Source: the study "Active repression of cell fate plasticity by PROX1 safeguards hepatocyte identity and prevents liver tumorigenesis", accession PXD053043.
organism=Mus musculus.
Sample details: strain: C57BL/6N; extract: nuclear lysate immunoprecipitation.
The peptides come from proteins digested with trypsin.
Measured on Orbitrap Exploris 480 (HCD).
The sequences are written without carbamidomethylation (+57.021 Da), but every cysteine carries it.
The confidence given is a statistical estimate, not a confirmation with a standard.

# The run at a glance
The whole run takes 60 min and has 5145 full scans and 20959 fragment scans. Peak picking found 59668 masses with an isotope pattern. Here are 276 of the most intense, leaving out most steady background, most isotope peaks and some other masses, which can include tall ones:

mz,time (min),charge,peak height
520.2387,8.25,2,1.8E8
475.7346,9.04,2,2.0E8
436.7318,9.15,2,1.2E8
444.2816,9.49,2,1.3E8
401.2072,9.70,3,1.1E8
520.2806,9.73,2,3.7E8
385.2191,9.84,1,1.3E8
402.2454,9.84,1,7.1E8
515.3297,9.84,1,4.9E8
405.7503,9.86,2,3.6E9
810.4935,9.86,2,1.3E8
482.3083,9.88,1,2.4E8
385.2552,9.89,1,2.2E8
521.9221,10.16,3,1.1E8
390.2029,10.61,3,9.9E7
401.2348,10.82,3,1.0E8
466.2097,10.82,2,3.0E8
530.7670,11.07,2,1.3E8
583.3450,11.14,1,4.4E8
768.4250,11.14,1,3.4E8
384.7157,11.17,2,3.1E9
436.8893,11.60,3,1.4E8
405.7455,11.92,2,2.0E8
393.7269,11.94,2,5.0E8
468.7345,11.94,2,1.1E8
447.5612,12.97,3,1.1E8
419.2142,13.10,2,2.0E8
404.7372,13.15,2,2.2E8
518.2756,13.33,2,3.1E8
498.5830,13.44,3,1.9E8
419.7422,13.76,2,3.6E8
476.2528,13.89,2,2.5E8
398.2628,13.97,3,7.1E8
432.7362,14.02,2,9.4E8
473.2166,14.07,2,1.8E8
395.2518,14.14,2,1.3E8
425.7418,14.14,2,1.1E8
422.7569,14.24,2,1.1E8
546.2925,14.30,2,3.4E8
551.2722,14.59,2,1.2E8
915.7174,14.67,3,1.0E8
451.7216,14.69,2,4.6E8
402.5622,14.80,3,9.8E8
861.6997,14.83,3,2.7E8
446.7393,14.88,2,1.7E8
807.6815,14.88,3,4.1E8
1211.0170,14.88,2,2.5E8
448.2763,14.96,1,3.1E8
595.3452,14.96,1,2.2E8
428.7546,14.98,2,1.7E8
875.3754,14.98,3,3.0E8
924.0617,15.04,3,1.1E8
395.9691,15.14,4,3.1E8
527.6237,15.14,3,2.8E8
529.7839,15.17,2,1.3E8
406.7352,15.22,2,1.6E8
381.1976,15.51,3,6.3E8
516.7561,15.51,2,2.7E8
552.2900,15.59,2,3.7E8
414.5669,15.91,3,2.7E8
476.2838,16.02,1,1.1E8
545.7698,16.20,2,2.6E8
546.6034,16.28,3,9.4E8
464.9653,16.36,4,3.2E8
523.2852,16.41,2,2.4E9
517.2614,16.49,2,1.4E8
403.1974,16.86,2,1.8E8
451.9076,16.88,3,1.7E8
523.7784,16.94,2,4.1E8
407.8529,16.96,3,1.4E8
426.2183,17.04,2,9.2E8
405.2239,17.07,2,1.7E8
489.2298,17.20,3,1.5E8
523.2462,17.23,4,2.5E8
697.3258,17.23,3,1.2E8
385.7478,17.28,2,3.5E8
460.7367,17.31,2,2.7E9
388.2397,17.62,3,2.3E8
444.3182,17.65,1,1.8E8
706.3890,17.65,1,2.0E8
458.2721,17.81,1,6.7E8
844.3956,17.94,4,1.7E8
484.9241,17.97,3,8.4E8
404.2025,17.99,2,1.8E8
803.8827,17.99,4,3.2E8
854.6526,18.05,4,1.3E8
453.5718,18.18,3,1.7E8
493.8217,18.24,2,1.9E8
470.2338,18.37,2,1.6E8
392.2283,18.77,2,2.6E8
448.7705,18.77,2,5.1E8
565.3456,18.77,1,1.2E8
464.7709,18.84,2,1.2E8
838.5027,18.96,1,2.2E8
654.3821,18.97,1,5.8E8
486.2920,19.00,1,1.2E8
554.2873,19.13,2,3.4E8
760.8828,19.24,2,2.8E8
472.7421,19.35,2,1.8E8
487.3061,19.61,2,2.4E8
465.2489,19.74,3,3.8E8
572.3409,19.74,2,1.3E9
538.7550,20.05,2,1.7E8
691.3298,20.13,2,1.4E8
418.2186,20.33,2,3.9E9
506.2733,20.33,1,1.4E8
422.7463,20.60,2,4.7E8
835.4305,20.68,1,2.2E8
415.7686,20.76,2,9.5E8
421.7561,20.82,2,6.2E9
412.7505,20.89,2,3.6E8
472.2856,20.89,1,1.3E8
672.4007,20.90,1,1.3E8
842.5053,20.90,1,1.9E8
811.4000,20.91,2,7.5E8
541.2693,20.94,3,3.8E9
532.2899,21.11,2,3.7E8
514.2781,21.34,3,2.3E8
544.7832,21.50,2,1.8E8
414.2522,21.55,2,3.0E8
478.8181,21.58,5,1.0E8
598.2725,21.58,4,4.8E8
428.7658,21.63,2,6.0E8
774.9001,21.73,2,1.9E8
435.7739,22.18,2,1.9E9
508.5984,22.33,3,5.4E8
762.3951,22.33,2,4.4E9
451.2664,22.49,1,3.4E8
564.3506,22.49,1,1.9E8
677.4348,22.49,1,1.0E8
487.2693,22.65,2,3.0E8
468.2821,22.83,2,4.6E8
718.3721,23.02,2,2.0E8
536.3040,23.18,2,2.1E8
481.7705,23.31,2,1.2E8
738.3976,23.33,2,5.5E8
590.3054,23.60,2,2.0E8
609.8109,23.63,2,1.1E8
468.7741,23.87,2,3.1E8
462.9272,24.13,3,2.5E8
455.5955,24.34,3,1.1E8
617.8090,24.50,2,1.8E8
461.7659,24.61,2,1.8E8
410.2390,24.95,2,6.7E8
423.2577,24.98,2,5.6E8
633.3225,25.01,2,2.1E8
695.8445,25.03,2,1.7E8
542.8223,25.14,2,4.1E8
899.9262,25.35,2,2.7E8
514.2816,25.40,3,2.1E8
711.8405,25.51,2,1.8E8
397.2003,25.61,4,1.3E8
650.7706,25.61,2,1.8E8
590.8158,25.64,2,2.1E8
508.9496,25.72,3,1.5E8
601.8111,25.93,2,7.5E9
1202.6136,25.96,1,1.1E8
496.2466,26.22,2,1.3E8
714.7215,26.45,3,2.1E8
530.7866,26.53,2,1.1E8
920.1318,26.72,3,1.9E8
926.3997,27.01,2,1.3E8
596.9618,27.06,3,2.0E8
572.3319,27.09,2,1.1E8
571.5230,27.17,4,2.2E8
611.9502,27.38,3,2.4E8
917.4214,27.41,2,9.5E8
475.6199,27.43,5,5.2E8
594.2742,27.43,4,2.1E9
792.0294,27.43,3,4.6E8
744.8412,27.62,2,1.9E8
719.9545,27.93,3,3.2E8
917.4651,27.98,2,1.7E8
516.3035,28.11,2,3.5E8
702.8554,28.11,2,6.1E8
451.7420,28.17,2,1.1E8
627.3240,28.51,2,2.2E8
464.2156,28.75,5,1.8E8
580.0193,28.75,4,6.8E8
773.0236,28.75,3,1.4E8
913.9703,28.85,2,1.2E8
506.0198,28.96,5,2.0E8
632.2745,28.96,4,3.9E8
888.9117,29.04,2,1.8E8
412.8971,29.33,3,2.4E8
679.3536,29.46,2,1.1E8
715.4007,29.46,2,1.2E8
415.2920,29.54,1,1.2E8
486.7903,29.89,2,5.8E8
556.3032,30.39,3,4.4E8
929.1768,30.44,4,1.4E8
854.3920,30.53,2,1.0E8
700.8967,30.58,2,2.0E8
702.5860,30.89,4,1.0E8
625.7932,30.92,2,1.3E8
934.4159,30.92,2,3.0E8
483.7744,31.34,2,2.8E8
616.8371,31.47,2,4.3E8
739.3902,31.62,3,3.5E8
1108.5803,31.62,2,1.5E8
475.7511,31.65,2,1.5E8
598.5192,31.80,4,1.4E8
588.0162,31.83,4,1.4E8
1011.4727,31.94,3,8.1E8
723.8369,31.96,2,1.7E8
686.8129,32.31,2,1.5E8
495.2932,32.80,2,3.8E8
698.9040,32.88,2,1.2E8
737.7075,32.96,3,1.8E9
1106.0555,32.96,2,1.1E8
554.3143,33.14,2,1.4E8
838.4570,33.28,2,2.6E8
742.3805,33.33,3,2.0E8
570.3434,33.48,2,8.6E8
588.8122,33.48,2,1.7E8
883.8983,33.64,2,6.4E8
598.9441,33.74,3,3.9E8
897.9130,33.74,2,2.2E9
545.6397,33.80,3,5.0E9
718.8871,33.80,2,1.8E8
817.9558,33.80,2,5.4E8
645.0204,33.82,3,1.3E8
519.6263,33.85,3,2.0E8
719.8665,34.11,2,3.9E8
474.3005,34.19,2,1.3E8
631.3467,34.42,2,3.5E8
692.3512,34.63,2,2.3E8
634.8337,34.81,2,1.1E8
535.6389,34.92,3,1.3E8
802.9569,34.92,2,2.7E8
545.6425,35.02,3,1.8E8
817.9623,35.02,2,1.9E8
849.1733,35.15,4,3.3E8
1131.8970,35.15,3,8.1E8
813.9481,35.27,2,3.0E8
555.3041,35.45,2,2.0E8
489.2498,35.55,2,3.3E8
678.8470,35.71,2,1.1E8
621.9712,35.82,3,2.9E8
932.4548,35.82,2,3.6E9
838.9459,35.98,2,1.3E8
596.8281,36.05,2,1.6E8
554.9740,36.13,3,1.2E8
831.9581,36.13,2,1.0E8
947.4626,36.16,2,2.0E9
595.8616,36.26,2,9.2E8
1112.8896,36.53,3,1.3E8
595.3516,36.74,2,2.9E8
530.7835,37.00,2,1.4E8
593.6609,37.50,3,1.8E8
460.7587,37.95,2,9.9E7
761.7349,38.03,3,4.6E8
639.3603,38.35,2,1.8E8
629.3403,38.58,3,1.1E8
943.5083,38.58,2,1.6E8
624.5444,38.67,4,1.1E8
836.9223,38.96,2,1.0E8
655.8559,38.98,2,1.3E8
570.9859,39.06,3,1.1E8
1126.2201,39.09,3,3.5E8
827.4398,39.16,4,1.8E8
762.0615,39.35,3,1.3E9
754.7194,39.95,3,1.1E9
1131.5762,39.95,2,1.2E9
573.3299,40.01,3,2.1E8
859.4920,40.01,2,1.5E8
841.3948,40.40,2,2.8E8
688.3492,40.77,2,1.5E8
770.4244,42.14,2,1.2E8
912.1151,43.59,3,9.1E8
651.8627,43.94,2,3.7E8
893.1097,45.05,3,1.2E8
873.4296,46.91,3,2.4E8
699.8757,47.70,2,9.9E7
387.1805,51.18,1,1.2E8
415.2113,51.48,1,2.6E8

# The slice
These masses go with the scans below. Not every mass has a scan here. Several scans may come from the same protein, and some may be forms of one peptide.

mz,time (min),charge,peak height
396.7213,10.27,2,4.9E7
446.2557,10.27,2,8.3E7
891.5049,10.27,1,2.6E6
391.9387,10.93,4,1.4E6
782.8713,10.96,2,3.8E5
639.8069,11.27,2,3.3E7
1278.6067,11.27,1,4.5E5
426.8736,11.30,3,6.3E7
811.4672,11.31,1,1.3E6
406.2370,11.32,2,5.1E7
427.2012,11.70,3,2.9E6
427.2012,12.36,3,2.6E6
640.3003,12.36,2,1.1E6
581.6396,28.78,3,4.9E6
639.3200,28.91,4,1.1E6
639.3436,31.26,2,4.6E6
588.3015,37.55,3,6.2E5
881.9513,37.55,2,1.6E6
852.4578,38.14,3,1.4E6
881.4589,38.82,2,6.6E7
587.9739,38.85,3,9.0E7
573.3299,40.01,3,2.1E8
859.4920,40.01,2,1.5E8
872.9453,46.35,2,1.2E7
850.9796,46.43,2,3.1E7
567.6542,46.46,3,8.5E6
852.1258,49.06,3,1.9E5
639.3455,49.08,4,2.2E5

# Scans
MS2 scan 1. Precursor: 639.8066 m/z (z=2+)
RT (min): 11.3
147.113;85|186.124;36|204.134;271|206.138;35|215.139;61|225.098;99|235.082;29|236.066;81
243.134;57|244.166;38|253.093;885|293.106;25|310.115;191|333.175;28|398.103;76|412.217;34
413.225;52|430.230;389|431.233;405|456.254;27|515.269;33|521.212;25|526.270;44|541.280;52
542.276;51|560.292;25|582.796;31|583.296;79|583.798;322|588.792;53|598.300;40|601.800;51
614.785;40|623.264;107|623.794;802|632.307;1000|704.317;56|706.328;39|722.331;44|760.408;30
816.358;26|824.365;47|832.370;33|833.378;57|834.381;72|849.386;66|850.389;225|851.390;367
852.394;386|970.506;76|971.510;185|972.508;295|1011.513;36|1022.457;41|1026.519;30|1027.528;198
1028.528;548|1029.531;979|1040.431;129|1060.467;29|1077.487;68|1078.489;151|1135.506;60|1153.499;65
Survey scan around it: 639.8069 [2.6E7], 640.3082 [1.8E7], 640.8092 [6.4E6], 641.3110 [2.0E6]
Likeliest peptide: DHGPNSLQPEGK, 99%
Protein: Prospero homeobox protein 1 (Prox1, P48437)
Annotated peaks: 147.113: y1, 204.134: y2, 333.175: y3, 430.230: y4, 1026.519: y10, 253.093: b2, 310.115: b3, 521.212: b5, 849.386: b8, 186.124: y2-H2O, 412.217: y4-H2O, 235.082: b2-H2O, 225.098: a2

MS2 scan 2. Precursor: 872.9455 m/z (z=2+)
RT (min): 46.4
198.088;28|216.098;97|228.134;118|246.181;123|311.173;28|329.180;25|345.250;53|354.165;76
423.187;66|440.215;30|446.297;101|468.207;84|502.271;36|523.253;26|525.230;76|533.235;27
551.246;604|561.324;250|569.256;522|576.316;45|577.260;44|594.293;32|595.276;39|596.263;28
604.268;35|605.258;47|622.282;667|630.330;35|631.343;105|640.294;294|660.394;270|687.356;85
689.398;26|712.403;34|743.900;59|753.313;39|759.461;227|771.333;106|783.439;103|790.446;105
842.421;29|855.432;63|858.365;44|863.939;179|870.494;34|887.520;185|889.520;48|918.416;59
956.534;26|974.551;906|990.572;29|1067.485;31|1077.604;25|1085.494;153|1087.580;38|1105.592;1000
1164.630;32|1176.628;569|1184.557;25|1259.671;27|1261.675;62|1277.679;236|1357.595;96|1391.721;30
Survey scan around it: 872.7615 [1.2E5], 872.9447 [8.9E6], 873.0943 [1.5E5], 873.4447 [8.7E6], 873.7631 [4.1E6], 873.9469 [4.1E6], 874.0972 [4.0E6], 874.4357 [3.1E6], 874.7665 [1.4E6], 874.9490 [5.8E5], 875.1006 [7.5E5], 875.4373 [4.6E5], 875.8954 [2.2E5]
Likeliest peptide: (-17.03)-QELNTAMSQVVDTVVK, 99%
Protein: Prospero homeobox protein 1 (Prox1, P48437)
Annotated peaks: 246.181: y2, 345.250: y3, 446.297: y4, 561.324: y5, 660.394: y6, 759.461: y7, 887.520: y8, 974.551: y9, 1105.592: y10, 1176.628: y11, 1277.679: y12, 1391.721: y13, 354.165: b3, 468.207: b4, 569.256: b5, 640.294: b6, 771.333: b7, 858.365: b8, 1085.494: b10, 1184.557: b11, 870.494: y8-NH3, 956.534: y9-H2O, 1087.580: y10-H2O, 1259.671: y12-H2O, 687.356: y13-H2O++, 743.900: y14-H2O++, 551.246: b5-H2O, 622.282: b6-H2O, 1067.485: b10-H2O, 440.215: a4, 863.939: precursor-H2O++, 198.088: internal NT-H2O, 216.098: internal NT, 228.134: internal LN, 311.173: internal LNT-H2O, 329.180: internal LNT

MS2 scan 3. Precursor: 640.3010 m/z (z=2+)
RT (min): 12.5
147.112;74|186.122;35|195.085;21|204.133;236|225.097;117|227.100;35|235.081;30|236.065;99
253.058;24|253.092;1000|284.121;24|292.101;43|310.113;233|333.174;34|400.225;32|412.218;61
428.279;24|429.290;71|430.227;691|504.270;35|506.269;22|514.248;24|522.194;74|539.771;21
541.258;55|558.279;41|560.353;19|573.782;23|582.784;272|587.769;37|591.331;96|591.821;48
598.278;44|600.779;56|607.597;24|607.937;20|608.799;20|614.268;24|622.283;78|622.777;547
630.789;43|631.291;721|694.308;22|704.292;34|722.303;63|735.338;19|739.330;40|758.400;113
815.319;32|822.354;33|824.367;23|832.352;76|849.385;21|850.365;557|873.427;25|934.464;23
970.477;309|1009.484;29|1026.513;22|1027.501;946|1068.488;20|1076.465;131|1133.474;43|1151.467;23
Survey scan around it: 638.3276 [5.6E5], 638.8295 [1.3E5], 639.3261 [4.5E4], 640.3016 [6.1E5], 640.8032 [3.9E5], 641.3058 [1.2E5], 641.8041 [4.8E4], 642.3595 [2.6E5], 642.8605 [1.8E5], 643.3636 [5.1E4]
Against scan 1, this peptide measures about 0.99 Da heavier. Shared peaks include that scan's b2, b3, y1, y2, y3 and y4. Moved by the same mass: that scan's b5 to 522.194, b8 to 850.365, y10 to 1027.501.
Likeliest peptide: DHGPN(+0.98)SLQPEGK, 99%
Protein: Prospero homeobox protein 1 (Prox1, P48437)
Annotated peaks: 147.112: y1, 204.133: y2, 333.174: y3, 430.227: y4, 558.279: y5, 758.400: y7, 873.427: y8, 970.477: y9, 1027.501: y10, 514.248: y10++, 582.784: y11++, 253.092: b2, 310.113: b3, 522.194: b5, 722.303: b7, 850.365: b8, 1076.465: b10, 1133.474: b11, 186.122: y2-H2O, 412.218: y4-H2O, 541.258: y5-NH3, 1009.484: y10-H2O, 573.782: y11-H2O++, 235.081: b2-H2O, 292.101: b3-H2O, 704.292: b7-H2O, 832.352: b8-H2O, 225.097: a2, 694.308: a7, 631.291: precursor-H2O++, 195.085: internal HG, 227.100: internal PE, 284.121: internal PEG

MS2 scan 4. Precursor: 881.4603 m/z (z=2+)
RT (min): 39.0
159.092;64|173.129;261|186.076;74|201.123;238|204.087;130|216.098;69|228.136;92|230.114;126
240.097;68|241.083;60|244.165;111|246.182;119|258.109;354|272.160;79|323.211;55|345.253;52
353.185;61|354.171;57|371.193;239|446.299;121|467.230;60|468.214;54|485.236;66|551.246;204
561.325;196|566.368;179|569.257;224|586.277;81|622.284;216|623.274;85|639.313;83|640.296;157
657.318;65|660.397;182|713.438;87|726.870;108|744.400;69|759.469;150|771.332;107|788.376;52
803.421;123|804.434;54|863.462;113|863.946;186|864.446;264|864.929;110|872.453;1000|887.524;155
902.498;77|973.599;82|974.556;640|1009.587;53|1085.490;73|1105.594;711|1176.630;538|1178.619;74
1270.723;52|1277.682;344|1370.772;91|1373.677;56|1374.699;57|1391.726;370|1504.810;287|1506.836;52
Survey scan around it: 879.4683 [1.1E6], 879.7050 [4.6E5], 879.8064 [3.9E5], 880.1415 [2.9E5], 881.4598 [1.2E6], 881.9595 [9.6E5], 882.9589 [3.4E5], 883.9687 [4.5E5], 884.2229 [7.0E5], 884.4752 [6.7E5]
Against scan 2, the neutral mass is about 17.03 Da heavier. Recurring here: scan 2's y6, y7, y8, y9, y10, y11, y12 and y13. Shifted by that mass: scan 2's b3 to 371.193, b4 to 485.236, b5 to 586.277, b6 to 657.318.
Likeliest peptide: QELNTAMSQVVDTVVK, 99%
Protein: Prospero homeobox protein 1 (Prox1, P48437)
Annotated peaks: 246.182: y2, 345.253: y3, 446.299: y4, 561.325: y5, 660.397: y6, 759.469: y7, 887.524: y8, 974.556: y9, 1105.594: y10, 1176.630: y11, 1277.682: y12, 1391.726: y13, 1504.810: y14, 258.109: b2, 371.193: b3, 485.236: b4, 586.277: b5, 657.318: b6, 1374.699: y13-NH3, 744.400: y14-NH3++, 240.097: b2-H2O, 241.083: b2-NH3, 353.185: b3-H2O, 354.171: b3-NH3, 467.230: b4-H2O, 468.214: b4-NH3, 569.257: b5-NH3, 639.313: b6-H2O, 640.296: b6-NH3, 771.332: b7-NH3, 1085.490: b10-NH3, 230.114: a2, 872.453: precursor-H2O++, 173.129: internal TV-CO, 201.123: internal TV, 216.098: internal NT, 228.136: internal LN

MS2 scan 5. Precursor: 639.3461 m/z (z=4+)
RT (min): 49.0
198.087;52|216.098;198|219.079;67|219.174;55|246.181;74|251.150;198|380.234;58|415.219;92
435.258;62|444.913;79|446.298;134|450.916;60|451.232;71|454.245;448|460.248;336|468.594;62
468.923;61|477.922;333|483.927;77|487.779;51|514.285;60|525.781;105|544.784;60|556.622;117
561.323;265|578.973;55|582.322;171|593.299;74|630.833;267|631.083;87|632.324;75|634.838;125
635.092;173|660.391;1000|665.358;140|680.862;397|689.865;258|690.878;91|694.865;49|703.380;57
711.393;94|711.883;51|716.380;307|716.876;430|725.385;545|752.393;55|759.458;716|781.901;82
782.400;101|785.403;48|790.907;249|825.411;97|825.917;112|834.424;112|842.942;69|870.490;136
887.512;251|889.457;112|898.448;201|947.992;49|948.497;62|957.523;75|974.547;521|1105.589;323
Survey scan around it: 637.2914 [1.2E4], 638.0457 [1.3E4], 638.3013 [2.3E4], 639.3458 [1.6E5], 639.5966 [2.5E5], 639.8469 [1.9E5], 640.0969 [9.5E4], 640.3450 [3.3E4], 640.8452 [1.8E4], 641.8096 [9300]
Relative to scan 4, the neutral mass is about 792.45 Da heavier. The peaks in common include scan 4's y2, y4, y5, y6, y7, y8, y9 and y10.
Likeliest peptide: HLAETLKQELNTAMSQVVDTVVK, 99%
Protein: Prospero homeobox protein 1 (Prox1, P48437)
Annotated peaks: 246.181: y2, 446.298: y4, 561.323: y5, 660.391: y6, 759.458: y7, 380.234: y7++, 887.512: y8, 974.547: y9, 487.779: y9++, 1105.589: y10, 251.150: b2, 451.232: b4, 665.358: b6, 525.781: b9++, 582.322: b10++, 689.865: b12++, 460.248: b12+++, 725.385: b13++, 483.927: b13+++, 790.907: b14++, 834.424: b15++, 556.622: b15+++, 898.448: b16++, 947.992: b17++, 632.324: b17+++, 870.490: y8-NH3, 435.258: y8-H2O++, 957.523: y9-NH3, 544.784: y10-NH3++, 630.833: b11-NH3++, 680.862: b12-H2O++, 716.380: b13-H2O++, 716.876: b13-NH3++, 781.901: b14-H2O++, 782.400: b14-NH3++, 825.411: b15-H2O++, 825.917: b15-NH3++, 889.457: b16-H2O++, 634.838: precursor-H2O++++, 635.092: precursor-NH3++++, 198.087: internal NT-H2O, 216.098: internal NT, 219.079: internal MS, 415.219: internal LAET, 948.497: b17++ isotope

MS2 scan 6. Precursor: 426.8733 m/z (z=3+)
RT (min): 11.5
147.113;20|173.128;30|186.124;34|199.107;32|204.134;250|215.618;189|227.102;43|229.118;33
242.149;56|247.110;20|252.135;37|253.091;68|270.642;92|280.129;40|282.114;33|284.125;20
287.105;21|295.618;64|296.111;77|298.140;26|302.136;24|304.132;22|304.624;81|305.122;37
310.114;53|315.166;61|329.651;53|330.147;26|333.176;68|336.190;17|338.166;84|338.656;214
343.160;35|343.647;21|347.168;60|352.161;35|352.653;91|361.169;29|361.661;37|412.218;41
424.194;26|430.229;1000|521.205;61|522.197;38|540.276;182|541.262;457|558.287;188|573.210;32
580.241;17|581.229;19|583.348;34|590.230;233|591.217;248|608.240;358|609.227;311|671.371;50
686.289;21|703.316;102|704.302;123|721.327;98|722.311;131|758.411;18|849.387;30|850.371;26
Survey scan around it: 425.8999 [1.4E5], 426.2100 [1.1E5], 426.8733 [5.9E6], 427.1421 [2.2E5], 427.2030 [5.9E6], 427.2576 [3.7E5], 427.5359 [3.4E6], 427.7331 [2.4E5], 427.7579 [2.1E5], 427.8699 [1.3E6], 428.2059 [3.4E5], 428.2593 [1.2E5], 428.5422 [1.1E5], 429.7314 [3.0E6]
The same neutral mass as scan 1, in a different charge state and at about the same time. Shared peaks include that scan's b2, b3, b5, b8, y1, y2, y3 and y4.
Likeliest peptide: DHGPNSLQPEGK, 99%
Protein: Prospero homeobox protein 1 (Prox1, P48437)
Annotated peaks: 147.113: y1, 204.134: y2, 333.176: y3, 430.229: y4, 215.618: y4++, 558.287: y5, 671.371: y6, 336.190: y6++, 253.091: b2, 310.114: b3, 521.205: b5, 608.240: b6, 304.624: b6++, 721.327: b7, 361.169: b7++, 849.387: b8, 186.124: y2-H2O, 315.166: y3-H2O, 412.218: y4-H2O, 540.276: y5-H2O, 541.262: y5-NH3, 270.642: y5-H2O++, 590.230: b6-H2O, 591.217: b6-NH3, 295.618: b6-H2O++, 296.111: b6-NH3++, 703.316: b7-H2O, 704.302: b7-NH3, 352.161: b7-H2O++, 352.653: b7-NH3++, 199.107: internal PE-CO, 227.102: internal PE, 242.149: internal LQ, 284.125: internal PEG

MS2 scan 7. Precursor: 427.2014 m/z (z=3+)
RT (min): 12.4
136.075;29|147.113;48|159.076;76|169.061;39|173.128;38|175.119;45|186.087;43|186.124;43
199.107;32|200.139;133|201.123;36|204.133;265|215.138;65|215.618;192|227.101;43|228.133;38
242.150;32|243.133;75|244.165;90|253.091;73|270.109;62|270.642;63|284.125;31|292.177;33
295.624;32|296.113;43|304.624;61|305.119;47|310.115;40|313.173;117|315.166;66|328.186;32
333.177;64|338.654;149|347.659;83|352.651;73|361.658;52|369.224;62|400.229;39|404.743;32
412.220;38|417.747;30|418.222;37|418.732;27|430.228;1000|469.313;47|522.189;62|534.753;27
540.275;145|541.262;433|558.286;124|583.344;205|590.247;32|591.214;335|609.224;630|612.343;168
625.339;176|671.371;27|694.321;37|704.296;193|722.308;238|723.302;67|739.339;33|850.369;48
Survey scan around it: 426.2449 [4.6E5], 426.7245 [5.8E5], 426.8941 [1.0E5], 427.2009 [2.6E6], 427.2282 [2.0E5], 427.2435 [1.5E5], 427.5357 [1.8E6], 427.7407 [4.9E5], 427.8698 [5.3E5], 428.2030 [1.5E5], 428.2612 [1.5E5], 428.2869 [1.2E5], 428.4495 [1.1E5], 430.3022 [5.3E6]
Same neutral mass as scan 3, in a different charge state and at about the same time. Recurring here: that scan's b5, b7, b8, y1, y2, y3, y4 and y5.
Likeliest peptide: DHGPN(+0.98)SLQPEGK, 95%
Protein: Prospero homeobox protein 1 (Prox1, P48437)
Annotated peaks: 147.113: y1, 204.133: y2, 333.177: y3, 430.228: y4, 215.618: y4++, 558.286: y5, 671.371: y6, 253.091: b2, 310.115: b3, 522.189: b5, 609.224: b6, 305.119: b6++, 722.308: b7, 361.658: b7++, 850.369: b8, 186.124: y2-H2O, 315.166: y3-H2O, 412.220: y4-H2O, 540.275: y5-H2O, 541.262: y5-NH3, 270.642: y5-H2O++, 591.214: b6-H2O, 296.113: b6-H2O++, 704.296: b7-H2O, 352.651: b7-H2O++, 173.128: internal SL-CO, 199.107: internal PE-CO, 201.123: internal SL, 227.101: internal PE, 242.150: internal LQ, 270.109: internal GPN(+0.98), 284.125: internal PEG

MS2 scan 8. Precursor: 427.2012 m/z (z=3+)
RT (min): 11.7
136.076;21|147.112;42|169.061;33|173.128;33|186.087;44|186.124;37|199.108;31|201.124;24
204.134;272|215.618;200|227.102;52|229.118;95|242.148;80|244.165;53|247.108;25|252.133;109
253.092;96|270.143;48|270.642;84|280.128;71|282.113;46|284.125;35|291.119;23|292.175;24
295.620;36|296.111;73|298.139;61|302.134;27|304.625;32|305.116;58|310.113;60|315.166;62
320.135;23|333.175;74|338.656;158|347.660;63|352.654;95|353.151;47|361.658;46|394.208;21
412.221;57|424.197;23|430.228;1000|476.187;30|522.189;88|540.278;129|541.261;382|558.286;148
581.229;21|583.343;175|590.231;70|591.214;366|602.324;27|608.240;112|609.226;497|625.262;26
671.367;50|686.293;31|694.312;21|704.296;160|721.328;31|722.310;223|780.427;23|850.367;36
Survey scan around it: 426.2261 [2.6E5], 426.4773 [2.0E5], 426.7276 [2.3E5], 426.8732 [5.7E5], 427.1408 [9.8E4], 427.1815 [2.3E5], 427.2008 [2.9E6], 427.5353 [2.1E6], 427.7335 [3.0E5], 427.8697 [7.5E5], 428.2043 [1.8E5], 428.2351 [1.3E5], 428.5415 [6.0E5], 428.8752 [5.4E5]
Same precursor as scan 7. Shared peaks include scan 7's b8, y1, y2, y3, y4, y4++, y5 and y6.
Likeliest peptide: DHGPN(+0.98)SLQPEGK, 95%
Protein: Prospero homeobox protein 1 (Prox1, P48437)
Annotated peaks: 147.112: y1, 204.134: y2, 333.175: y3, 430.228: y4, 215.618: y4++, 558.286: y5, 671.367: y6, 253.092: b2, 310.113: b3, 522.189: b5, 609.226: b6, 305.116: b6++, 722.310: b7, 361.658: b7++, 850.367: b8, 186.124: y2-H2O, 315.166: y3-H2O, 412.221: y4-H2O, 540.278: y5-H2O, 541.261: y5-NH3, 270.642: y5-H2O++, 591.214: b6-H2O, 296.111: b6-H2O++, 704.296: b7-H2O, 352.654: b7-H2O++, 581.229: a6, 694.312: a7, 173.128: internal SL-CO, 199.108: internal PE-CO, 201.124: internal SL, 227.102: internal PE, 242.148: internal LQ, 284.125: internal PEG

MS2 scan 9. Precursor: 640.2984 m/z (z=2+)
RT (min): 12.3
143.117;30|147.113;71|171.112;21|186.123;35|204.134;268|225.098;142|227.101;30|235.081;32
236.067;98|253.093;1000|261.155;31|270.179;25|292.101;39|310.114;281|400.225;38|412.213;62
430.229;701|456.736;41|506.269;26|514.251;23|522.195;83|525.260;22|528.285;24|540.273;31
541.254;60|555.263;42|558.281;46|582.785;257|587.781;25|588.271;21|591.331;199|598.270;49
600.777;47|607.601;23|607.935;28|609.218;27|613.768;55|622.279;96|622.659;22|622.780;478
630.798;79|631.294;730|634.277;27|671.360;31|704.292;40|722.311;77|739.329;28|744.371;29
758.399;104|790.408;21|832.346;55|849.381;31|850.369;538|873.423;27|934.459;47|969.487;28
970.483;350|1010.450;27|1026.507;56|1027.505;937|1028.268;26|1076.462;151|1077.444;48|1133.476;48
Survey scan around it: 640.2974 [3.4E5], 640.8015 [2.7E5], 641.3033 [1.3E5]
The same neutral mass as scan 7, in a different charge state and at about the same time. The peaks in common include scan 7's b5, b6, b7, b8, y1, y2, y4 and y5.
Likeliest peptide: DHGPN(+0.98)SLQPEGK, 99%
Protein: Prospero homeobox protein 1 (Prox1, P48437)
Annotated peaks: 147.113: y1, 204.134: y2, 430.229: y4, 558.281: y5, 758.399: y7, 873.423: y8, 970.483: y9, 1027.505: y10, 514.251: y10++, 582.785: y11++, 253.093: b2, 310.114: b3, 522.195: b5, 609.218: b6, 722.311: b7, 850.369: b8, 1076.462: b10, 1133.476: b11, 186.123: y2-H2O, 412.213: y4-H2O, 540.273: y5-H2O, 541.254: y5-NH3, 235.081: b2-H2O, 292.101: b3-H2O, 704.292: b7-H2O, 225.098: a2, 631.294: precursor-H2O++, 227.101: internal PE

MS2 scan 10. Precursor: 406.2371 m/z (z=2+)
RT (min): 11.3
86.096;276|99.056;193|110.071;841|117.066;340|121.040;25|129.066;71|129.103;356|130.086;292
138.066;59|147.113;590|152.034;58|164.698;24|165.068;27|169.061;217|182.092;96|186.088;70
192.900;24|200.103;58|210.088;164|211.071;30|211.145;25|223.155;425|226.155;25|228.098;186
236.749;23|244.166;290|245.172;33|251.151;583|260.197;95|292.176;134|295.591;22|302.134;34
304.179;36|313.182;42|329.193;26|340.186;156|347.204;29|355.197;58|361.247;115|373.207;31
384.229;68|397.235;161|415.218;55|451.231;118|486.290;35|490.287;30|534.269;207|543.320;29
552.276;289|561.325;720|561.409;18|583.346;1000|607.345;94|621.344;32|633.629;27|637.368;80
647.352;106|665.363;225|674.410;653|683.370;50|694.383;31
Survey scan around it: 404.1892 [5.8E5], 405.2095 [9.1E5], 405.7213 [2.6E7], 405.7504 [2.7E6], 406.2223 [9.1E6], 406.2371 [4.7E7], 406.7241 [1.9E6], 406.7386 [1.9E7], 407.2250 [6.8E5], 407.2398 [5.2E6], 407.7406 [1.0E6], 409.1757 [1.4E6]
Compared with scan 5, the neutral mass is about 1742.90 Da lighter. The peaks in common include that scan's b2, b4 and b6.
Likeliest peptide: HLAETLK, 99%
Protein: Prospero homeobox protein 1 (Prox1, P48437)
Annotated peaks: 147.113: y1, 260.197: y2, 361.247: y3, 490.287: y4, 561.325: y5, 674.410: y6, 251.151: b2, 451.231: b4, 552.276: b5, 665.363: b6, 129.103: y1-H2O, 130.086: y1-NH3, 543.320: y5-H2O, 329.193: y6-NH3++, 304.179: b3-H2O, 534.269: b5-H2O, 647.352: b6-H2O, 223.155: a2, 637.368: a6, 397.235: precursor-H2O++, 302.134: internal AET, 415.218: internal LAET, 86.096: imm L/I, 110.071: imm H

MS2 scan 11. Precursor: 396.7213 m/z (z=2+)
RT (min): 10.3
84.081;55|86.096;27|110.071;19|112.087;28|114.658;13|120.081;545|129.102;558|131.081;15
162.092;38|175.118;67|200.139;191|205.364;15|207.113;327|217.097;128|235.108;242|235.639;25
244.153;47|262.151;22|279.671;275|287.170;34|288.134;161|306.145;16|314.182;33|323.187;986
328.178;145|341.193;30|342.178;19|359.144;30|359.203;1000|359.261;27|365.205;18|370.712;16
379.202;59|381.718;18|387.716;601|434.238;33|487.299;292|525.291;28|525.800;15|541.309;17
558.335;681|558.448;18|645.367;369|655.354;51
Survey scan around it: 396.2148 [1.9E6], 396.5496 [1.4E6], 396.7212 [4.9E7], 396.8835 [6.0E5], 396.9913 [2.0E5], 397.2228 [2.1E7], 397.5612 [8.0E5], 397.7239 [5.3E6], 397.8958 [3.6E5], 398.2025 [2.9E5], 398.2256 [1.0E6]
Likeliest peptide: FSAKPSR, 99%
Protein: Prospero homeobox protein 1 (Prox1, P48437)
Annotated peaks: 175.118: y1, 262.151: y2, 359.203: y3, 487.299: y4, 244.153: y4++, 558.335: y5, 279.671: y5++, 645.367: y6, 323.187: y6++, 235.108: b2, 306.145: b3, 434.238: b4, 341.193: y3-H2O, 342.178: y3-NH3, 235.639: y4-NH3++, 541.309: y5-NH3, 314.182: y6-H2O++, 217.097: b2-H2O, 288.134: b3-H2O, 207.113: a2, 387.716: precursor-H2O++, 200.139: internal AK, 287.170: internal SAK, 84.081: imm K-NH3, 112.087: imm R-NH3, 120.081: imm F

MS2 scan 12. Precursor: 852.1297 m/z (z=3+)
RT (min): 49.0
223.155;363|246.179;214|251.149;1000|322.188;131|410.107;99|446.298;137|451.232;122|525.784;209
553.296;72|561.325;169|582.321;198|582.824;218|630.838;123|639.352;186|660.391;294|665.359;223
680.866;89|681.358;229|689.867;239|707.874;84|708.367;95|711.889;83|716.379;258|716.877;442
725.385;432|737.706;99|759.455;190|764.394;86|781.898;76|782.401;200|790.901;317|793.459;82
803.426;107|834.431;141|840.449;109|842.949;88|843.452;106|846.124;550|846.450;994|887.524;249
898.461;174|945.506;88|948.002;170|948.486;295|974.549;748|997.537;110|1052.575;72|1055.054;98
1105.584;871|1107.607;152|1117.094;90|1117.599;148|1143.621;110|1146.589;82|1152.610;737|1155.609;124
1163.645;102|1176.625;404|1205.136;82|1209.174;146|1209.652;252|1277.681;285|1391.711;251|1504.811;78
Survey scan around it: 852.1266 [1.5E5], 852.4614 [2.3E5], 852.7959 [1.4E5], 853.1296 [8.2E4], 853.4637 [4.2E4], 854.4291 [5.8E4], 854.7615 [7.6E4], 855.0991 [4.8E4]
The same neutral mass as scan 5, at another charge and at about the same time. Recurring here: that scan's y2, y4, y5, y6, y7, y8, y9 and y10.
Likeliest peptide: HLAETLKQELNTAMSQVVDTVVK, 99%
Protein: Prospero homeobox protein 1 (Prox1, P48437)
Annotated peaks: 246.179: y2, 446.298: y4, 561.325: y5, 660.391: y6, 759.455: y7, 887.524: y8, 974.549: y9, 1105.584: y10, 553.296: y10++, 1176.625: y11, 1391.711: y13, 1504.811: y14, 945.506: y17++, 1052.575: y19++, 1117.094: y20++, 1152.610: y21++, 1209.174: y22++, 251.149: b2, 322.188: b3, 451.232: b4, 665.359: b6, 793.459: b7, 525.784: b9++, 1163.645: b10, 582.321: b10++, 1277.681: b11, 639.352: b11++, 689.867: b12++, 725.385: b13++, 790.901: b14++, 834.431: b15++, 898.461: b16++, 948.002: b17++, 997.537: b18++, 1055.054: b19++, 1143.621: y21-H2O++, 630.838: b11-NH3++, 680.866: b12-H2O++, 681.358: b12-NH3++, 716.379: b13-H2O++, 716.877: b13-NH3++, 781.898: b14-H2O++, 782.401: b14-NH3++, 1146.589: b21-NH3++, 223.155: a2, 846.124: precursor-H2O+++, 846.450: precursor-NH3+++, 582.824: b10++ isotope, 1117.599: y20++ isotope

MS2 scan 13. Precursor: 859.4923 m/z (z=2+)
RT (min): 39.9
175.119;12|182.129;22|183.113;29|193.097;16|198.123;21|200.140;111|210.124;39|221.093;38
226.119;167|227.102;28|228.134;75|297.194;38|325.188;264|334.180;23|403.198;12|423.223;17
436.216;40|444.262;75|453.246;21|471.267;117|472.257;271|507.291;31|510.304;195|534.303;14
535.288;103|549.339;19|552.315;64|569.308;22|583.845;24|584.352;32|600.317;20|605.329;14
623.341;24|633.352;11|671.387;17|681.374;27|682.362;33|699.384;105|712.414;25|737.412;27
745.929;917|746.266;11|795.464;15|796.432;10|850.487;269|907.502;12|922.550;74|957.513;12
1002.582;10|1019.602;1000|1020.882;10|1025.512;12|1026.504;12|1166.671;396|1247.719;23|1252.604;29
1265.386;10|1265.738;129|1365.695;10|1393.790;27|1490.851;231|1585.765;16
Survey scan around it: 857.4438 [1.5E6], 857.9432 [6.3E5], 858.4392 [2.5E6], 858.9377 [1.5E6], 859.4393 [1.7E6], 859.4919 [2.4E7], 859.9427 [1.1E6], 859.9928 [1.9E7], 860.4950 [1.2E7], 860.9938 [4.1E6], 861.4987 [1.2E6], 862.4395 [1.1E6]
Likeliest peptide: QVPQVFPPLQIPQAR, 99%
Protein: Prospero homeobox protein 1 (Prox1, P48437)
Annotated peaks: 175.119: y1, 471.267: y4, 584.352: y5, 712.414: y6, 922.550: y8, 1019.602: y9, 510.304: y9++, 1166.671: y10, 1265.738: y11, 1393.790: y12, 1490.851: y13, 745.929: y13++, 795.464: y14++, 228.134: b2, 325.188: b3, 453.246: b4, 552.315: b5, 699.384: b6, 796.432: b7, 1247.719: b11, 1002.582: y9-NH3, 737.412: y13-NH3++, 210.124: b2-H2O, 436.216: b4-NH3, 534.303: b5-H2O, 535.288: b5-NH3, 681.374: b6-H2O, 682.362: b6-NH3, 200.140: a2, 297.194: a3, 671.387: a6, 850.487: precursor-H2O++, 198.123: internal PQ-CO, 226.119: internal PQ, 472.257: internal PQVF, 549.339: internal PPLQI, 569.308: internal PQVFP

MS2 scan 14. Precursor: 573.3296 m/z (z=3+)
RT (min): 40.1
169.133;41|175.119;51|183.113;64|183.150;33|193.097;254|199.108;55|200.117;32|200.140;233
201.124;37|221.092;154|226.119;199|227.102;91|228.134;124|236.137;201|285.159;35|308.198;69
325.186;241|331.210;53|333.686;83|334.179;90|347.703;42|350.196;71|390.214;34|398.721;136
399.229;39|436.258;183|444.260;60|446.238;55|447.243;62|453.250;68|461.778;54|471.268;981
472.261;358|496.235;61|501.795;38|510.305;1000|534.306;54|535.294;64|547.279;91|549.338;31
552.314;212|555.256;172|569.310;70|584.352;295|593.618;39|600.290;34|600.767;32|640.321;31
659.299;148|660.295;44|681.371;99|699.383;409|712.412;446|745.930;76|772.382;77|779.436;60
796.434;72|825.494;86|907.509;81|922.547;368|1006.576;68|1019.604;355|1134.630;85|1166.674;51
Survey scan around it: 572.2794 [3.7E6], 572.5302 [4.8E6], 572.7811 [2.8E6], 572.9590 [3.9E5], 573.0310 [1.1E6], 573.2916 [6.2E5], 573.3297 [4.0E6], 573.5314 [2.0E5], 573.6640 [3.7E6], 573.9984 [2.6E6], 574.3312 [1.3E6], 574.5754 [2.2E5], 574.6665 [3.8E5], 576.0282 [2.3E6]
The same neutral mass as scan 13, in a different charge state and at about the same time. Shared peaks include that scan's y4, y5, y6, y8, y9, y9++, y10 and y13++.
Likeliest peptide: QVPQVFPPLQIPQAR, 99%
Protein: Prospero homeobox protein 1 (Prox1, P48437)
Annotated peaks: 175.119: y1, 471.268: y4, 236.137: y4++, 584.352: y5, 712.412: y6, 825.494: y7, 922.547: y8, 461.778: y8++, 1019.604: y9, 510.305: y9++, 1166.674: y10, 745.930: y13++, 228.134: b2, 325.186: b3, 453.250: b4, 552.314: b5, 699.383: b6, 796.434: b7, 1006.576: b9, 1134.630: b10, 501.795: y9-NH3++, 534.306: b5-H2O, 535.294: b5-NH3, 681.371: b6-H2O, 200.140: a2, 226.119: internal PQ, 308.198: internal PPL, 436.258: internal PPLQ, 549.338: internal PPLQI, 569.310: internal PQVFP

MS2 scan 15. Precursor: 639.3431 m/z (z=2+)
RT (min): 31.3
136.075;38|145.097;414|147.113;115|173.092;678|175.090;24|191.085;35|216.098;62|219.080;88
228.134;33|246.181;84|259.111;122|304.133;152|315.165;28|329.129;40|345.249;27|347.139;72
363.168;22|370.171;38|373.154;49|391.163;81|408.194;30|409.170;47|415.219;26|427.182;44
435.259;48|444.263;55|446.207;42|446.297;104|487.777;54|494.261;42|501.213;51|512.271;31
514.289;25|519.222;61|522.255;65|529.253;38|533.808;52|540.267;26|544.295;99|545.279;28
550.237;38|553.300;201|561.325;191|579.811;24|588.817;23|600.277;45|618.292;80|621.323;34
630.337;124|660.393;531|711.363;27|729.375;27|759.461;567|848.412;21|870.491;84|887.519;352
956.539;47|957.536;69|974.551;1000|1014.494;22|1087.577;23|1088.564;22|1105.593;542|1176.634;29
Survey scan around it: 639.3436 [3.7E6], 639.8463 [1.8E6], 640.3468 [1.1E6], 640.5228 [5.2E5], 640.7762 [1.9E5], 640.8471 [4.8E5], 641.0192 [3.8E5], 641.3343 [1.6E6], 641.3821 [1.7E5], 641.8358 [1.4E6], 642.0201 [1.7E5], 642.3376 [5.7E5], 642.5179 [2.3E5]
Relative to scan 4, this peptide measures about 484.23 Da lighter. Shared peaks include scan 4's y4, y5, y6, y7, y8, y9, y10 and y11.
Likeliest peptide: TAMSQVVDTVVK, 99%
Protein: Prospero homeobox protein 1 (Prox1, P48437)
Annotated peaks: 147.113: y1, 246.181: y2, 345.249: y3, 446.297: y4, 561.325: y5, 660.393: y6, 759.461: y7, 887.519: y8, 444.263: y8++, 974.551: y9, 487.777: y9++, 1105.593: y10, 553.300: y10++, 1176.634: y11, 588.817: y11++, 173.092: b2, 304.133: b3, 391.163: b4, 519.222: b5, 618.292: b6, 544.295: y5-NH3, 870.491: y8-NH3, 435.259: y8-H2O++, 956.539: y9-H2O, 1087.577: y10-H2O, 1088.564: y10-NH3, 579.811: y11-H2O++, 373.154: b4-H2O, 501.213: b5-H2O, 600.277: b6-H2O, 1014.494: b10-H2O, 145.097: a2, 363.168: a4, 630.337: precursor-H2O++, 191.085: internal MS-CO, 216.098: internal SQ, 219.080: internal MS, 228.134: internal QV, 315.165: internal SQV, 329.129: internal MSQ-H2O, 347.139: internal MSQ, 415.219: internal VVDT, 446.207: internal MSQV

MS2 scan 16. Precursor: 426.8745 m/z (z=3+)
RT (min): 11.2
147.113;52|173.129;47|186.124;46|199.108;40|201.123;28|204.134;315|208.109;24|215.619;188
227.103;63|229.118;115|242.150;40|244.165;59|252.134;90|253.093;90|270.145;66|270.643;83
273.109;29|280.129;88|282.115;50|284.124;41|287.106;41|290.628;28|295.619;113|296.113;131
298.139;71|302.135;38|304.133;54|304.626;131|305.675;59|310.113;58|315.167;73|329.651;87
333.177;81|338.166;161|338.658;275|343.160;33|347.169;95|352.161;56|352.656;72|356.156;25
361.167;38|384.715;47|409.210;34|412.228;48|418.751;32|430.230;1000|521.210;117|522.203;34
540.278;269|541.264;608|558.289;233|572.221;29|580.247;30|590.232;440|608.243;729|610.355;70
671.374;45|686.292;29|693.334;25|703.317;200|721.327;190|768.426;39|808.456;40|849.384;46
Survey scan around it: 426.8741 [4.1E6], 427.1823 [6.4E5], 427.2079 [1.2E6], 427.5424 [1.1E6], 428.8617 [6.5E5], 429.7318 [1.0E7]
The same neutral mass as scan 1, in a different charge state and at about the same time. The peaks in common include scan 1's b2, b3, b5, b8, y1, y2, y3 and y4.
Likeliest peptide: DHGPNSLQPEGK, 99%
Protein: Prospero homeobox protein 1 (Prox1, P48437)
Annotated peaks: 147.113: y1, 204.134: y2, 333.177: y3, 430.230: y4, 215.619: y4++, 558.289: y5, 671.374: y6, 253.093: b2, 310.113: b3, 521.210: b5, 608.243: b6, 304.626: b6++, 721.327: b7, 361.167: b7++, 849.384: b8, 186.124: y2-H2O, 315.167: y3-H2O, 540.278: y5-H2O, 541.264: y5-NH3, 270.643: y5-H2O++, 590.232: b6-H2O, 295.619: b6-H2O++, 296.113: b6-NH3++, 703.317: b7-H2O, 352.161: b7-H2O++, 352.656: b7-NH3++, 580.247: a6, 693.334: a7, 173.129: internal SL-CO, 199.108: internal PE-CO, 201.123: internal SL, 227.103: internal PE, 242.150: internal LQ, 284.124: internal PEG, 356.156: internal GPNS

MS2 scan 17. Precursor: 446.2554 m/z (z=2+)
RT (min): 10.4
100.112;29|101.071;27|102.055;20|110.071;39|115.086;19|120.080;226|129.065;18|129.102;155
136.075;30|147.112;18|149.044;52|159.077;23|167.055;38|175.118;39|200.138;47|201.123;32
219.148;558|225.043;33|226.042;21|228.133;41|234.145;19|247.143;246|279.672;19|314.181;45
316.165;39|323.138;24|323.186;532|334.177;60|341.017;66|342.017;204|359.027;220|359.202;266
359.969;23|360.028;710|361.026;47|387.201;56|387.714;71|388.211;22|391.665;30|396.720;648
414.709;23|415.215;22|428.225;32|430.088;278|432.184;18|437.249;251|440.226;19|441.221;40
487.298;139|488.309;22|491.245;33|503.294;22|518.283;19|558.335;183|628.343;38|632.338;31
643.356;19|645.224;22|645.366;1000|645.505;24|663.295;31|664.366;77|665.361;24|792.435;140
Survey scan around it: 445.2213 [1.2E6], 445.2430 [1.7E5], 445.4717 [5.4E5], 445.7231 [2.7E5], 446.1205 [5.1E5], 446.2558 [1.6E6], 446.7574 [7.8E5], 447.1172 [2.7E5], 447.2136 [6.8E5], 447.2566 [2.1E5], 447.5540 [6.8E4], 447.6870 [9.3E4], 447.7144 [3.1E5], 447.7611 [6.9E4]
Against scan 11, the neutral mass is about 99.07 Da heavier. The two peak together, so the shorter may have broken off the longer in the ion source. Shared peaks include that scan's y1, y3, y4, y5, y5++, y6 and y6++. Moved by the same mass: scan 11's b2 to 334.177 (b3 here).
Likeliest peptide: VFSAKPSR, 99%
Protein: Prospero homeobox protein 1 (Prox1, P48437)
Annotated peaks: 175.118: y1, 359.202: y3, 487.298: y4, 558.335: y5, 279.672: y5++, 645.366: y6, 323.186: y6++, 792.435: y7, 396.720: y7++, 247.143: b2, 334.177: b3, 628.343: y6-NH3, 314.181: y6-H2O++, 387.714: y7-H2O++, 388.211: y7-NH3++, 316.165: b3-H2O, 387.201: b4-H2O, 219.148: a2, 437.249: precursor-H2O++, 159.077: internal SA, 200.138: internal AK, 120.080: imm F

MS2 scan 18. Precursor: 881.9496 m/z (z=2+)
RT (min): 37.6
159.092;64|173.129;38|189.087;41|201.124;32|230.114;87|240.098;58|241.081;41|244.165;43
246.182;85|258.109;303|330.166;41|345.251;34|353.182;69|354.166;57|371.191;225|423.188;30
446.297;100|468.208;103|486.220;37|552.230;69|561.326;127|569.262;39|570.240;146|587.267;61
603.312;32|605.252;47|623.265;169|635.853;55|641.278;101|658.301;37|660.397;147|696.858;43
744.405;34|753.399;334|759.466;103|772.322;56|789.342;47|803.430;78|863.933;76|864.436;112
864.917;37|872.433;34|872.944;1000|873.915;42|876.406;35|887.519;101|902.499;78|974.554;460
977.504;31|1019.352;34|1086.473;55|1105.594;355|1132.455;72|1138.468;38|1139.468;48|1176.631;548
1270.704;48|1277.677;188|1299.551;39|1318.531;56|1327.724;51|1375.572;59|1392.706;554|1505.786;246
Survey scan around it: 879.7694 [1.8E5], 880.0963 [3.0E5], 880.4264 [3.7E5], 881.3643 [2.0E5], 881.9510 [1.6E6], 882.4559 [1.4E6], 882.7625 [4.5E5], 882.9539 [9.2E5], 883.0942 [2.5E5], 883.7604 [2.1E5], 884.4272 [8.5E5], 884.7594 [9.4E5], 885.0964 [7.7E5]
Relative to scan 4, the neutral mass is about 0.98 Da heavier. Shared peaks include that scan's y5, y6, y7, y8, y9, y10, y11 and y12. Moved by the same mass: scan 4's b4 to 486.220, b5 to 587.267, b6 to 658.301, y13 to 1392.706, y14 to 1505.786.
Likeliest peptide: QELN(+0.98)TAMSQVVDTVVK, 99%
Protein: Prospero homeobox protein 1 (Prox1, P48437)
Annotated peaks: 246.182: y2, 345.251: y3, 446.297: y4, 561.326: y5, 660.397: y6, 759.466: y7, 887.519: y8, 974.554: y9, 1105.594: y10, 1176.631: y11, 1277.677: y12, 1392.706: y13, 696.858: y13++, 1505.786: y14, 753.399: y14++, 258.109: b2, 371.191: b3, 486.220: b4, 587.267: b5, 658.301: b6, 789.342: b7, 240.098: b2-H2O, 241.081: b2-NH3, 353.182: b3-H2O, 354.166: b3-NH3, 468.208: b4-H2O, 569.262: b5-H2O, 570.240: b5-NH3, 641.278: b6-NH3, 772.322: b7-NH3, 1086.473: b10-NH3, 230.114: a2, 872.944: precursor-H2O++, 173.129: internal TV-CO, 201.124: internal TV, 330.166: internal LN(+0.98)T

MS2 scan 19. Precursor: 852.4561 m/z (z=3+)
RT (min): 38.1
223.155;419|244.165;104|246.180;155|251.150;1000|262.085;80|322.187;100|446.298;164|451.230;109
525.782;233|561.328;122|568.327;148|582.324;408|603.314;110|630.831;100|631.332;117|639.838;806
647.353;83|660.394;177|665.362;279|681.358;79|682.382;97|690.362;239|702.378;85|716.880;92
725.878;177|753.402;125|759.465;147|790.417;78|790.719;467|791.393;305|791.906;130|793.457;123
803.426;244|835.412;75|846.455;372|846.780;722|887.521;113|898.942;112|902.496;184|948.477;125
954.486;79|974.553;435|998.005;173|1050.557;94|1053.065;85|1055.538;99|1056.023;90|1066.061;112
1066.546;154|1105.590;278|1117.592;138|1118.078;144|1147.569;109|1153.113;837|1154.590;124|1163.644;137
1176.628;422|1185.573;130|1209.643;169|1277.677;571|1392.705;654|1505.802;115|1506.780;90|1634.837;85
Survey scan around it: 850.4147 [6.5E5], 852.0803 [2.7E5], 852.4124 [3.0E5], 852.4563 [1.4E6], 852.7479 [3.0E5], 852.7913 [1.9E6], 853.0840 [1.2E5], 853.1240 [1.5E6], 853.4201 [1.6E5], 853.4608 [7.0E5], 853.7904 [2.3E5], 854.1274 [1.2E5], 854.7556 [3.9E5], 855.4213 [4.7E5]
Compared with scan 12, the neutral mass is about 0.98 Da heavier. Recurring here: that scan's y4, y5, y6, y7, y8, y9, y10 and y11. Moved by the same mass, divided by the ion's charge: that scan's b11++ to 639.838, b12++ to 690.362, b13++ to 725.878, b14++ to 791.393, b16++ to 898.942.
Likeliest peptide: HLAETLKQELN(+0.98)TAMSQVVDTVVK, 99%
Protein: Prospero homeobox protein 1 (Prox1, P48437)
Annotated peaks: 246.180: y2, 446.298: y4, 561.328: y5, 660.394: y6, 759.465: y7, 887.521: y8, 974.553: y9, 1105.590: y10, 1176.628: y11, 1277.677: y12, 1392.705: y13, 1505.802: y14, 753.402: y14++, 1634.837: y15, 1053.065: y19++, 1117.592: y20++, 1153.113: y21++, 1209.643: y22++, 251.150: b2, 322.187: b3, 451.230: b4, 665.362: b6, 793.457: b7, 1050.557: b9, 525.782: b9++, 1163.644: b10, 582.324: b10++, 639.838: b11++, 690.362: b12++, 725.878: b13++, 791.393: b14++, 898.942: b16++, 948.477: b17++, 998.005: b18++, 1055.538: b19++, 647.353: b6-H2O, 630.831: b11-H2O++, 631.332: b11-NH3++, 681.358: b12-H2O++, 716.880: b13-H2O++, 223.155: a2, 846.455: precursor-H2O+++, 846.780: precursor-NH3+++

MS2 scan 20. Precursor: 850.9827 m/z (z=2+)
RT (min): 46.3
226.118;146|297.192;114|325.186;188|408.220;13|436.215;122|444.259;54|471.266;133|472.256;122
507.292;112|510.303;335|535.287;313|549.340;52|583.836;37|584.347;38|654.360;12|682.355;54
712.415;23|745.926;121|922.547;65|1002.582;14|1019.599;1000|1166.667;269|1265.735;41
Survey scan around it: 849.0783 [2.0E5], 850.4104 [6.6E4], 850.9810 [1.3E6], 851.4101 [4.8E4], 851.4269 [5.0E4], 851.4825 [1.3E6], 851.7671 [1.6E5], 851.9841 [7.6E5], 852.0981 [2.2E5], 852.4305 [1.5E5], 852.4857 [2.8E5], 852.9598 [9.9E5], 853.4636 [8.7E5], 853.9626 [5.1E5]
Against scan 14, the neutral mass is about 17.02 Da lighter. The peaks in common include scan 14's y4, y5, y6, y8, y9, y9++, y10 and y13++. Moved by the same mass: scan 14's b5 to 535.287, b6 to 682.355.
Likeliest peptide: (-17.03)-QVPQVFPPLQIPQAR, 99%
Protein: Prospero homeobox protein 1 (Prox1, P48437)
Annotated peaks: 471.266: y4, 584.347: y5, 712.415: y6, 922.547: y8, 1019.599: y9, 510.303: y9++, 1166.667: y10, 583.836: y10++, 1265.735: y11, 745.926: y13++, 436.215: b4, 535.287: b5, 682.355: b6, 408.220: a4, 507.292: a5, 654.360: a6, 226.118: internal PQ, 325.186: internal VPQ, 472.256: internal PQVF, 549.340: internal PPLQI

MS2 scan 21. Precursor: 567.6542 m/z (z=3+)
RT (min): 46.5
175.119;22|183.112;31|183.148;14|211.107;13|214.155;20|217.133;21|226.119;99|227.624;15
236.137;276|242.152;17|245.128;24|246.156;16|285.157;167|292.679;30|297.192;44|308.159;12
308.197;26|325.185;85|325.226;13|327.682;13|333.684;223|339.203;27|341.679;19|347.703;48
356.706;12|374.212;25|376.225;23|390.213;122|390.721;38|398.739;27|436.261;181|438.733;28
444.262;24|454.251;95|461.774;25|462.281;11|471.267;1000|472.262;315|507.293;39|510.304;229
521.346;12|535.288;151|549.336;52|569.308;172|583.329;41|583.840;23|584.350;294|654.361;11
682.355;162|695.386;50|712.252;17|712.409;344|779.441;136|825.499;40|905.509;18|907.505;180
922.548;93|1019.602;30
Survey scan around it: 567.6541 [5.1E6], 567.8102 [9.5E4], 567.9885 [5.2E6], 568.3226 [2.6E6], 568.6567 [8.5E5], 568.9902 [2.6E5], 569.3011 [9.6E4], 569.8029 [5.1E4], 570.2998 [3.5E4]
Same neutral mass as scan 20, at another charge and at about the same time. Shared peaks include that scan's b6, y4, y5, y6, y8, y9, y9++ and y10++.
Likeliest peptide: (-17.03)-QVPQVFPPLQIPQAR, 99%
Protein: Prospero homeobox protein 1 (Prox1, P48437)
Annotated peaks: 175.119: y1, 246.156: y2, 374.212: y3, 471.267: y4, 236.137: y4++, 584.350: y5, 292.679: y5++, 712.409: y6, 356.706: y6++, 825.499: y7, 922.548: y8, 461.774: y8++, 1019.602: y9, 510.304: y9++, 583.840: y10++, 211.107: b2, 308.159: b3, 535.288: b5, 682.355: b6, 227.624: y4-NH3++, 695.386: y6-NH3, 183.112: a2, 507.293: a5, 654.361: a6, 214.155: internal LQ-CO, 217.133: internal FP-CO, 226.119: internal PQ, 242.152: internal LQ, 245.128: internal FP, 308.197: internal PPL, 325.185: internal VPQ, 339.203: internal PLQ, 549.336: internal PPLQI, 569.308: internal PQVFP

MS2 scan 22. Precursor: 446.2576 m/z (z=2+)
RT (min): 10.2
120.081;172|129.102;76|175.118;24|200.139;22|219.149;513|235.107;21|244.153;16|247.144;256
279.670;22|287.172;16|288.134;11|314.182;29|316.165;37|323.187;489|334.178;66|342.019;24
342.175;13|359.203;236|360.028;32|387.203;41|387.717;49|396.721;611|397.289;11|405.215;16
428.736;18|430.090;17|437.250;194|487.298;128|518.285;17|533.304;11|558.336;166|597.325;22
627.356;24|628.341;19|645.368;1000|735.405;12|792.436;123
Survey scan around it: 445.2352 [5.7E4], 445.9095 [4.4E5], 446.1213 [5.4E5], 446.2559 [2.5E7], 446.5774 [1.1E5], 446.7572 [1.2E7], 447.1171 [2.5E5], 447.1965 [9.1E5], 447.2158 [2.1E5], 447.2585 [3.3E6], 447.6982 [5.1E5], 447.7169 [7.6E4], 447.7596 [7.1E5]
The same precursor as scan 17 and at about the same time. Recurring here: that scan's y3, y4, y5, y5++, y6, y6++, y7 and y7++.
Likeliest peptide: VFSAKPSR, 99%
Protein: Prospero homeobox protein 1 (Prox1, P48437)
Annotated peaks: 175.118: y1, 359.203: y3, 487.298: y4, 244.153: y4++, 558.336: y5, 279.670: y5++, 645.368: y6, 323.187: y6++, 792.436: y7, 396.721: y7++, 247.144: b2, 334.178: b3, 405.215: b4, 533.304: b5, 342.175: y3-NH3, 627.356: y6-H2O, 628.341: y6-NH3, 314.182: y6-H2O++, 387.717: y7-H2O++, 316.165: b3-H2O, 387.203: b4-H2O, 219.149: a2, 437.250: precursor-H2O++, 200.139: internal AK, 235.107: internal FS, 287.172: internal SAK, 120.081: imm F

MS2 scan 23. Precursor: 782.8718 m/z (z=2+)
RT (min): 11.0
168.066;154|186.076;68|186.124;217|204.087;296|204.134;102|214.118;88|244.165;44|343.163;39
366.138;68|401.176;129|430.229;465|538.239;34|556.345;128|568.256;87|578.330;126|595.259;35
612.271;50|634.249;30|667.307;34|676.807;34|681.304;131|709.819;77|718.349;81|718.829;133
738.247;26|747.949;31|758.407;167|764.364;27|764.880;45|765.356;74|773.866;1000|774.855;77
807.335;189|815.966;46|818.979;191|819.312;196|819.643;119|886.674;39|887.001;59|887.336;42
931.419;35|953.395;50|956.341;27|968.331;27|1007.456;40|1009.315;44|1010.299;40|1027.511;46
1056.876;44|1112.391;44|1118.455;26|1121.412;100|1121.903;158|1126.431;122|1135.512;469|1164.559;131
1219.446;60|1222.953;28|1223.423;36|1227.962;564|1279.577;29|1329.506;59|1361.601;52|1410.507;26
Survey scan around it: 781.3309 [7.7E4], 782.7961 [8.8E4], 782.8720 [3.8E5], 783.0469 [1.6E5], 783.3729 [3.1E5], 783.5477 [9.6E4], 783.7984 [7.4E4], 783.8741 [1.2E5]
Relative to scan 3, this peptide measures about 285.14 Da heavier. Shared peaks include that scan's y2, y4, y7 and y10. Shifted by that mass: that scan's b2 to 538.239 (b4 here), b3 to 595.259 (b5 here), b5 to 807.335 (b7 here), b7 to 1007.456 (b9 here), b8 to 1135.512 (b10 here).
Likeliest peptide: ERDHGPN(+0.98)SLQPEGK, 99%
Protein: Prospero homeobox protein 1 (Prox1, P48437)
Annotated peaks: 204.134: y2, 430.229: y4, 758.407: y7, 1027.511: y10, 1164.559: y11, 1279.577: y12, 718.349: y13++, 401.176: b3, 538.239: b4, 595.259: b5, 807.335: b7, 1007.456: b9, 1135.512: b10, 568.256: b10++, 1361.601: b12, 681.304: b12++, 709.819: b13++, 186.124: y2-H2O, 773.866: precursor-H2O++

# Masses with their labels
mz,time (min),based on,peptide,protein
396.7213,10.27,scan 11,FSAKPSR,Prox1
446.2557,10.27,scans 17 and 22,VFSAKPSR,Prox1
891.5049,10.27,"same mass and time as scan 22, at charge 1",VFSAKPSR,Prox1
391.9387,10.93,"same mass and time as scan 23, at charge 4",ERDHGPN(+0.98)SLQPEGK,Prox1
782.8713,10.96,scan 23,ERDHGPN(+0.98)SLQPEGK,Prox1
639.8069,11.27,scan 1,DHGPNSLQPEGK,Prox1
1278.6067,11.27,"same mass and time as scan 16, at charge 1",DHGPNSLQPEGK,Prox1
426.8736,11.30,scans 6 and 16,DHGPNSLQPEGK,Prox1
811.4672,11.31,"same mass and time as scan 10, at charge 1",HLAETLK,Prox1
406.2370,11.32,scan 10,HLAETLK,Prox1
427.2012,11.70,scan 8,DHGPN(+0.98)SLQPEGK,Prox1
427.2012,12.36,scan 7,DHGPN(+0.98)SLQPEGK,Prox1
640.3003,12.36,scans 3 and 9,DHGPN(+0.98)SLQPEGK,Prox1
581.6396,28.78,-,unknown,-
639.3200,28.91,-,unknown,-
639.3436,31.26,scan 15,TAMSQVVDTVVK,Prox1
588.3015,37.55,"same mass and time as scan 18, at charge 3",QELN(+0.98)TAMSQVVDTVVK,Prox1
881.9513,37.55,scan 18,QELN(+0.98)TAMSQVVDTVVK,Prox1
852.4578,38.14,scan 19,HLAETLKQELN(+0.98)TAMSQVVDTVVK,Prox1
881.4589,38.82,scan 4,QELNTAMSQVVDTVVK,Prox1
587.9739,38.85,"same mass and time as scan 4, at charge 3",QELNTAMSQVVDTVVK,Prox1
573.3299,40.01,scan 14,QVPQVFPPLQIPQAR,Prox1
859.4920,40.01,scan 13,QVPQVFPPLQIPQAR,Prox1
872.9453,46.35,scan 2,(-17.03)-QELNTAMSQVVDTVVK,Prox1
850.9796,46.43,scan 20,(-17.03)-QVPQVFPPLQIPQAR,Prox1
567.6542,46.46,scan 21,(-17.03)-QVPQVFPPLQIPQAR,Prox1
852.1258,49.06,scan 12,HLAETLKQELNTAMSQVVDTVVK,Prox1
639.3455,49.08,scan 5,HLAETLKQELNTAMSQVVDTVVK,Prox1

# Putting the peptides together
- Scans 1, 2, 3, 4, 5, 6, 7, 8, 9, 10, 11, 12, 13, 14, 15, 16, 17, 18, 19, 20, 21, 22 and 23: 9 peptides of Prospero homeobox protein 1 (Prox1, P48437). These scans cover residues 333-392 of its 737 residues.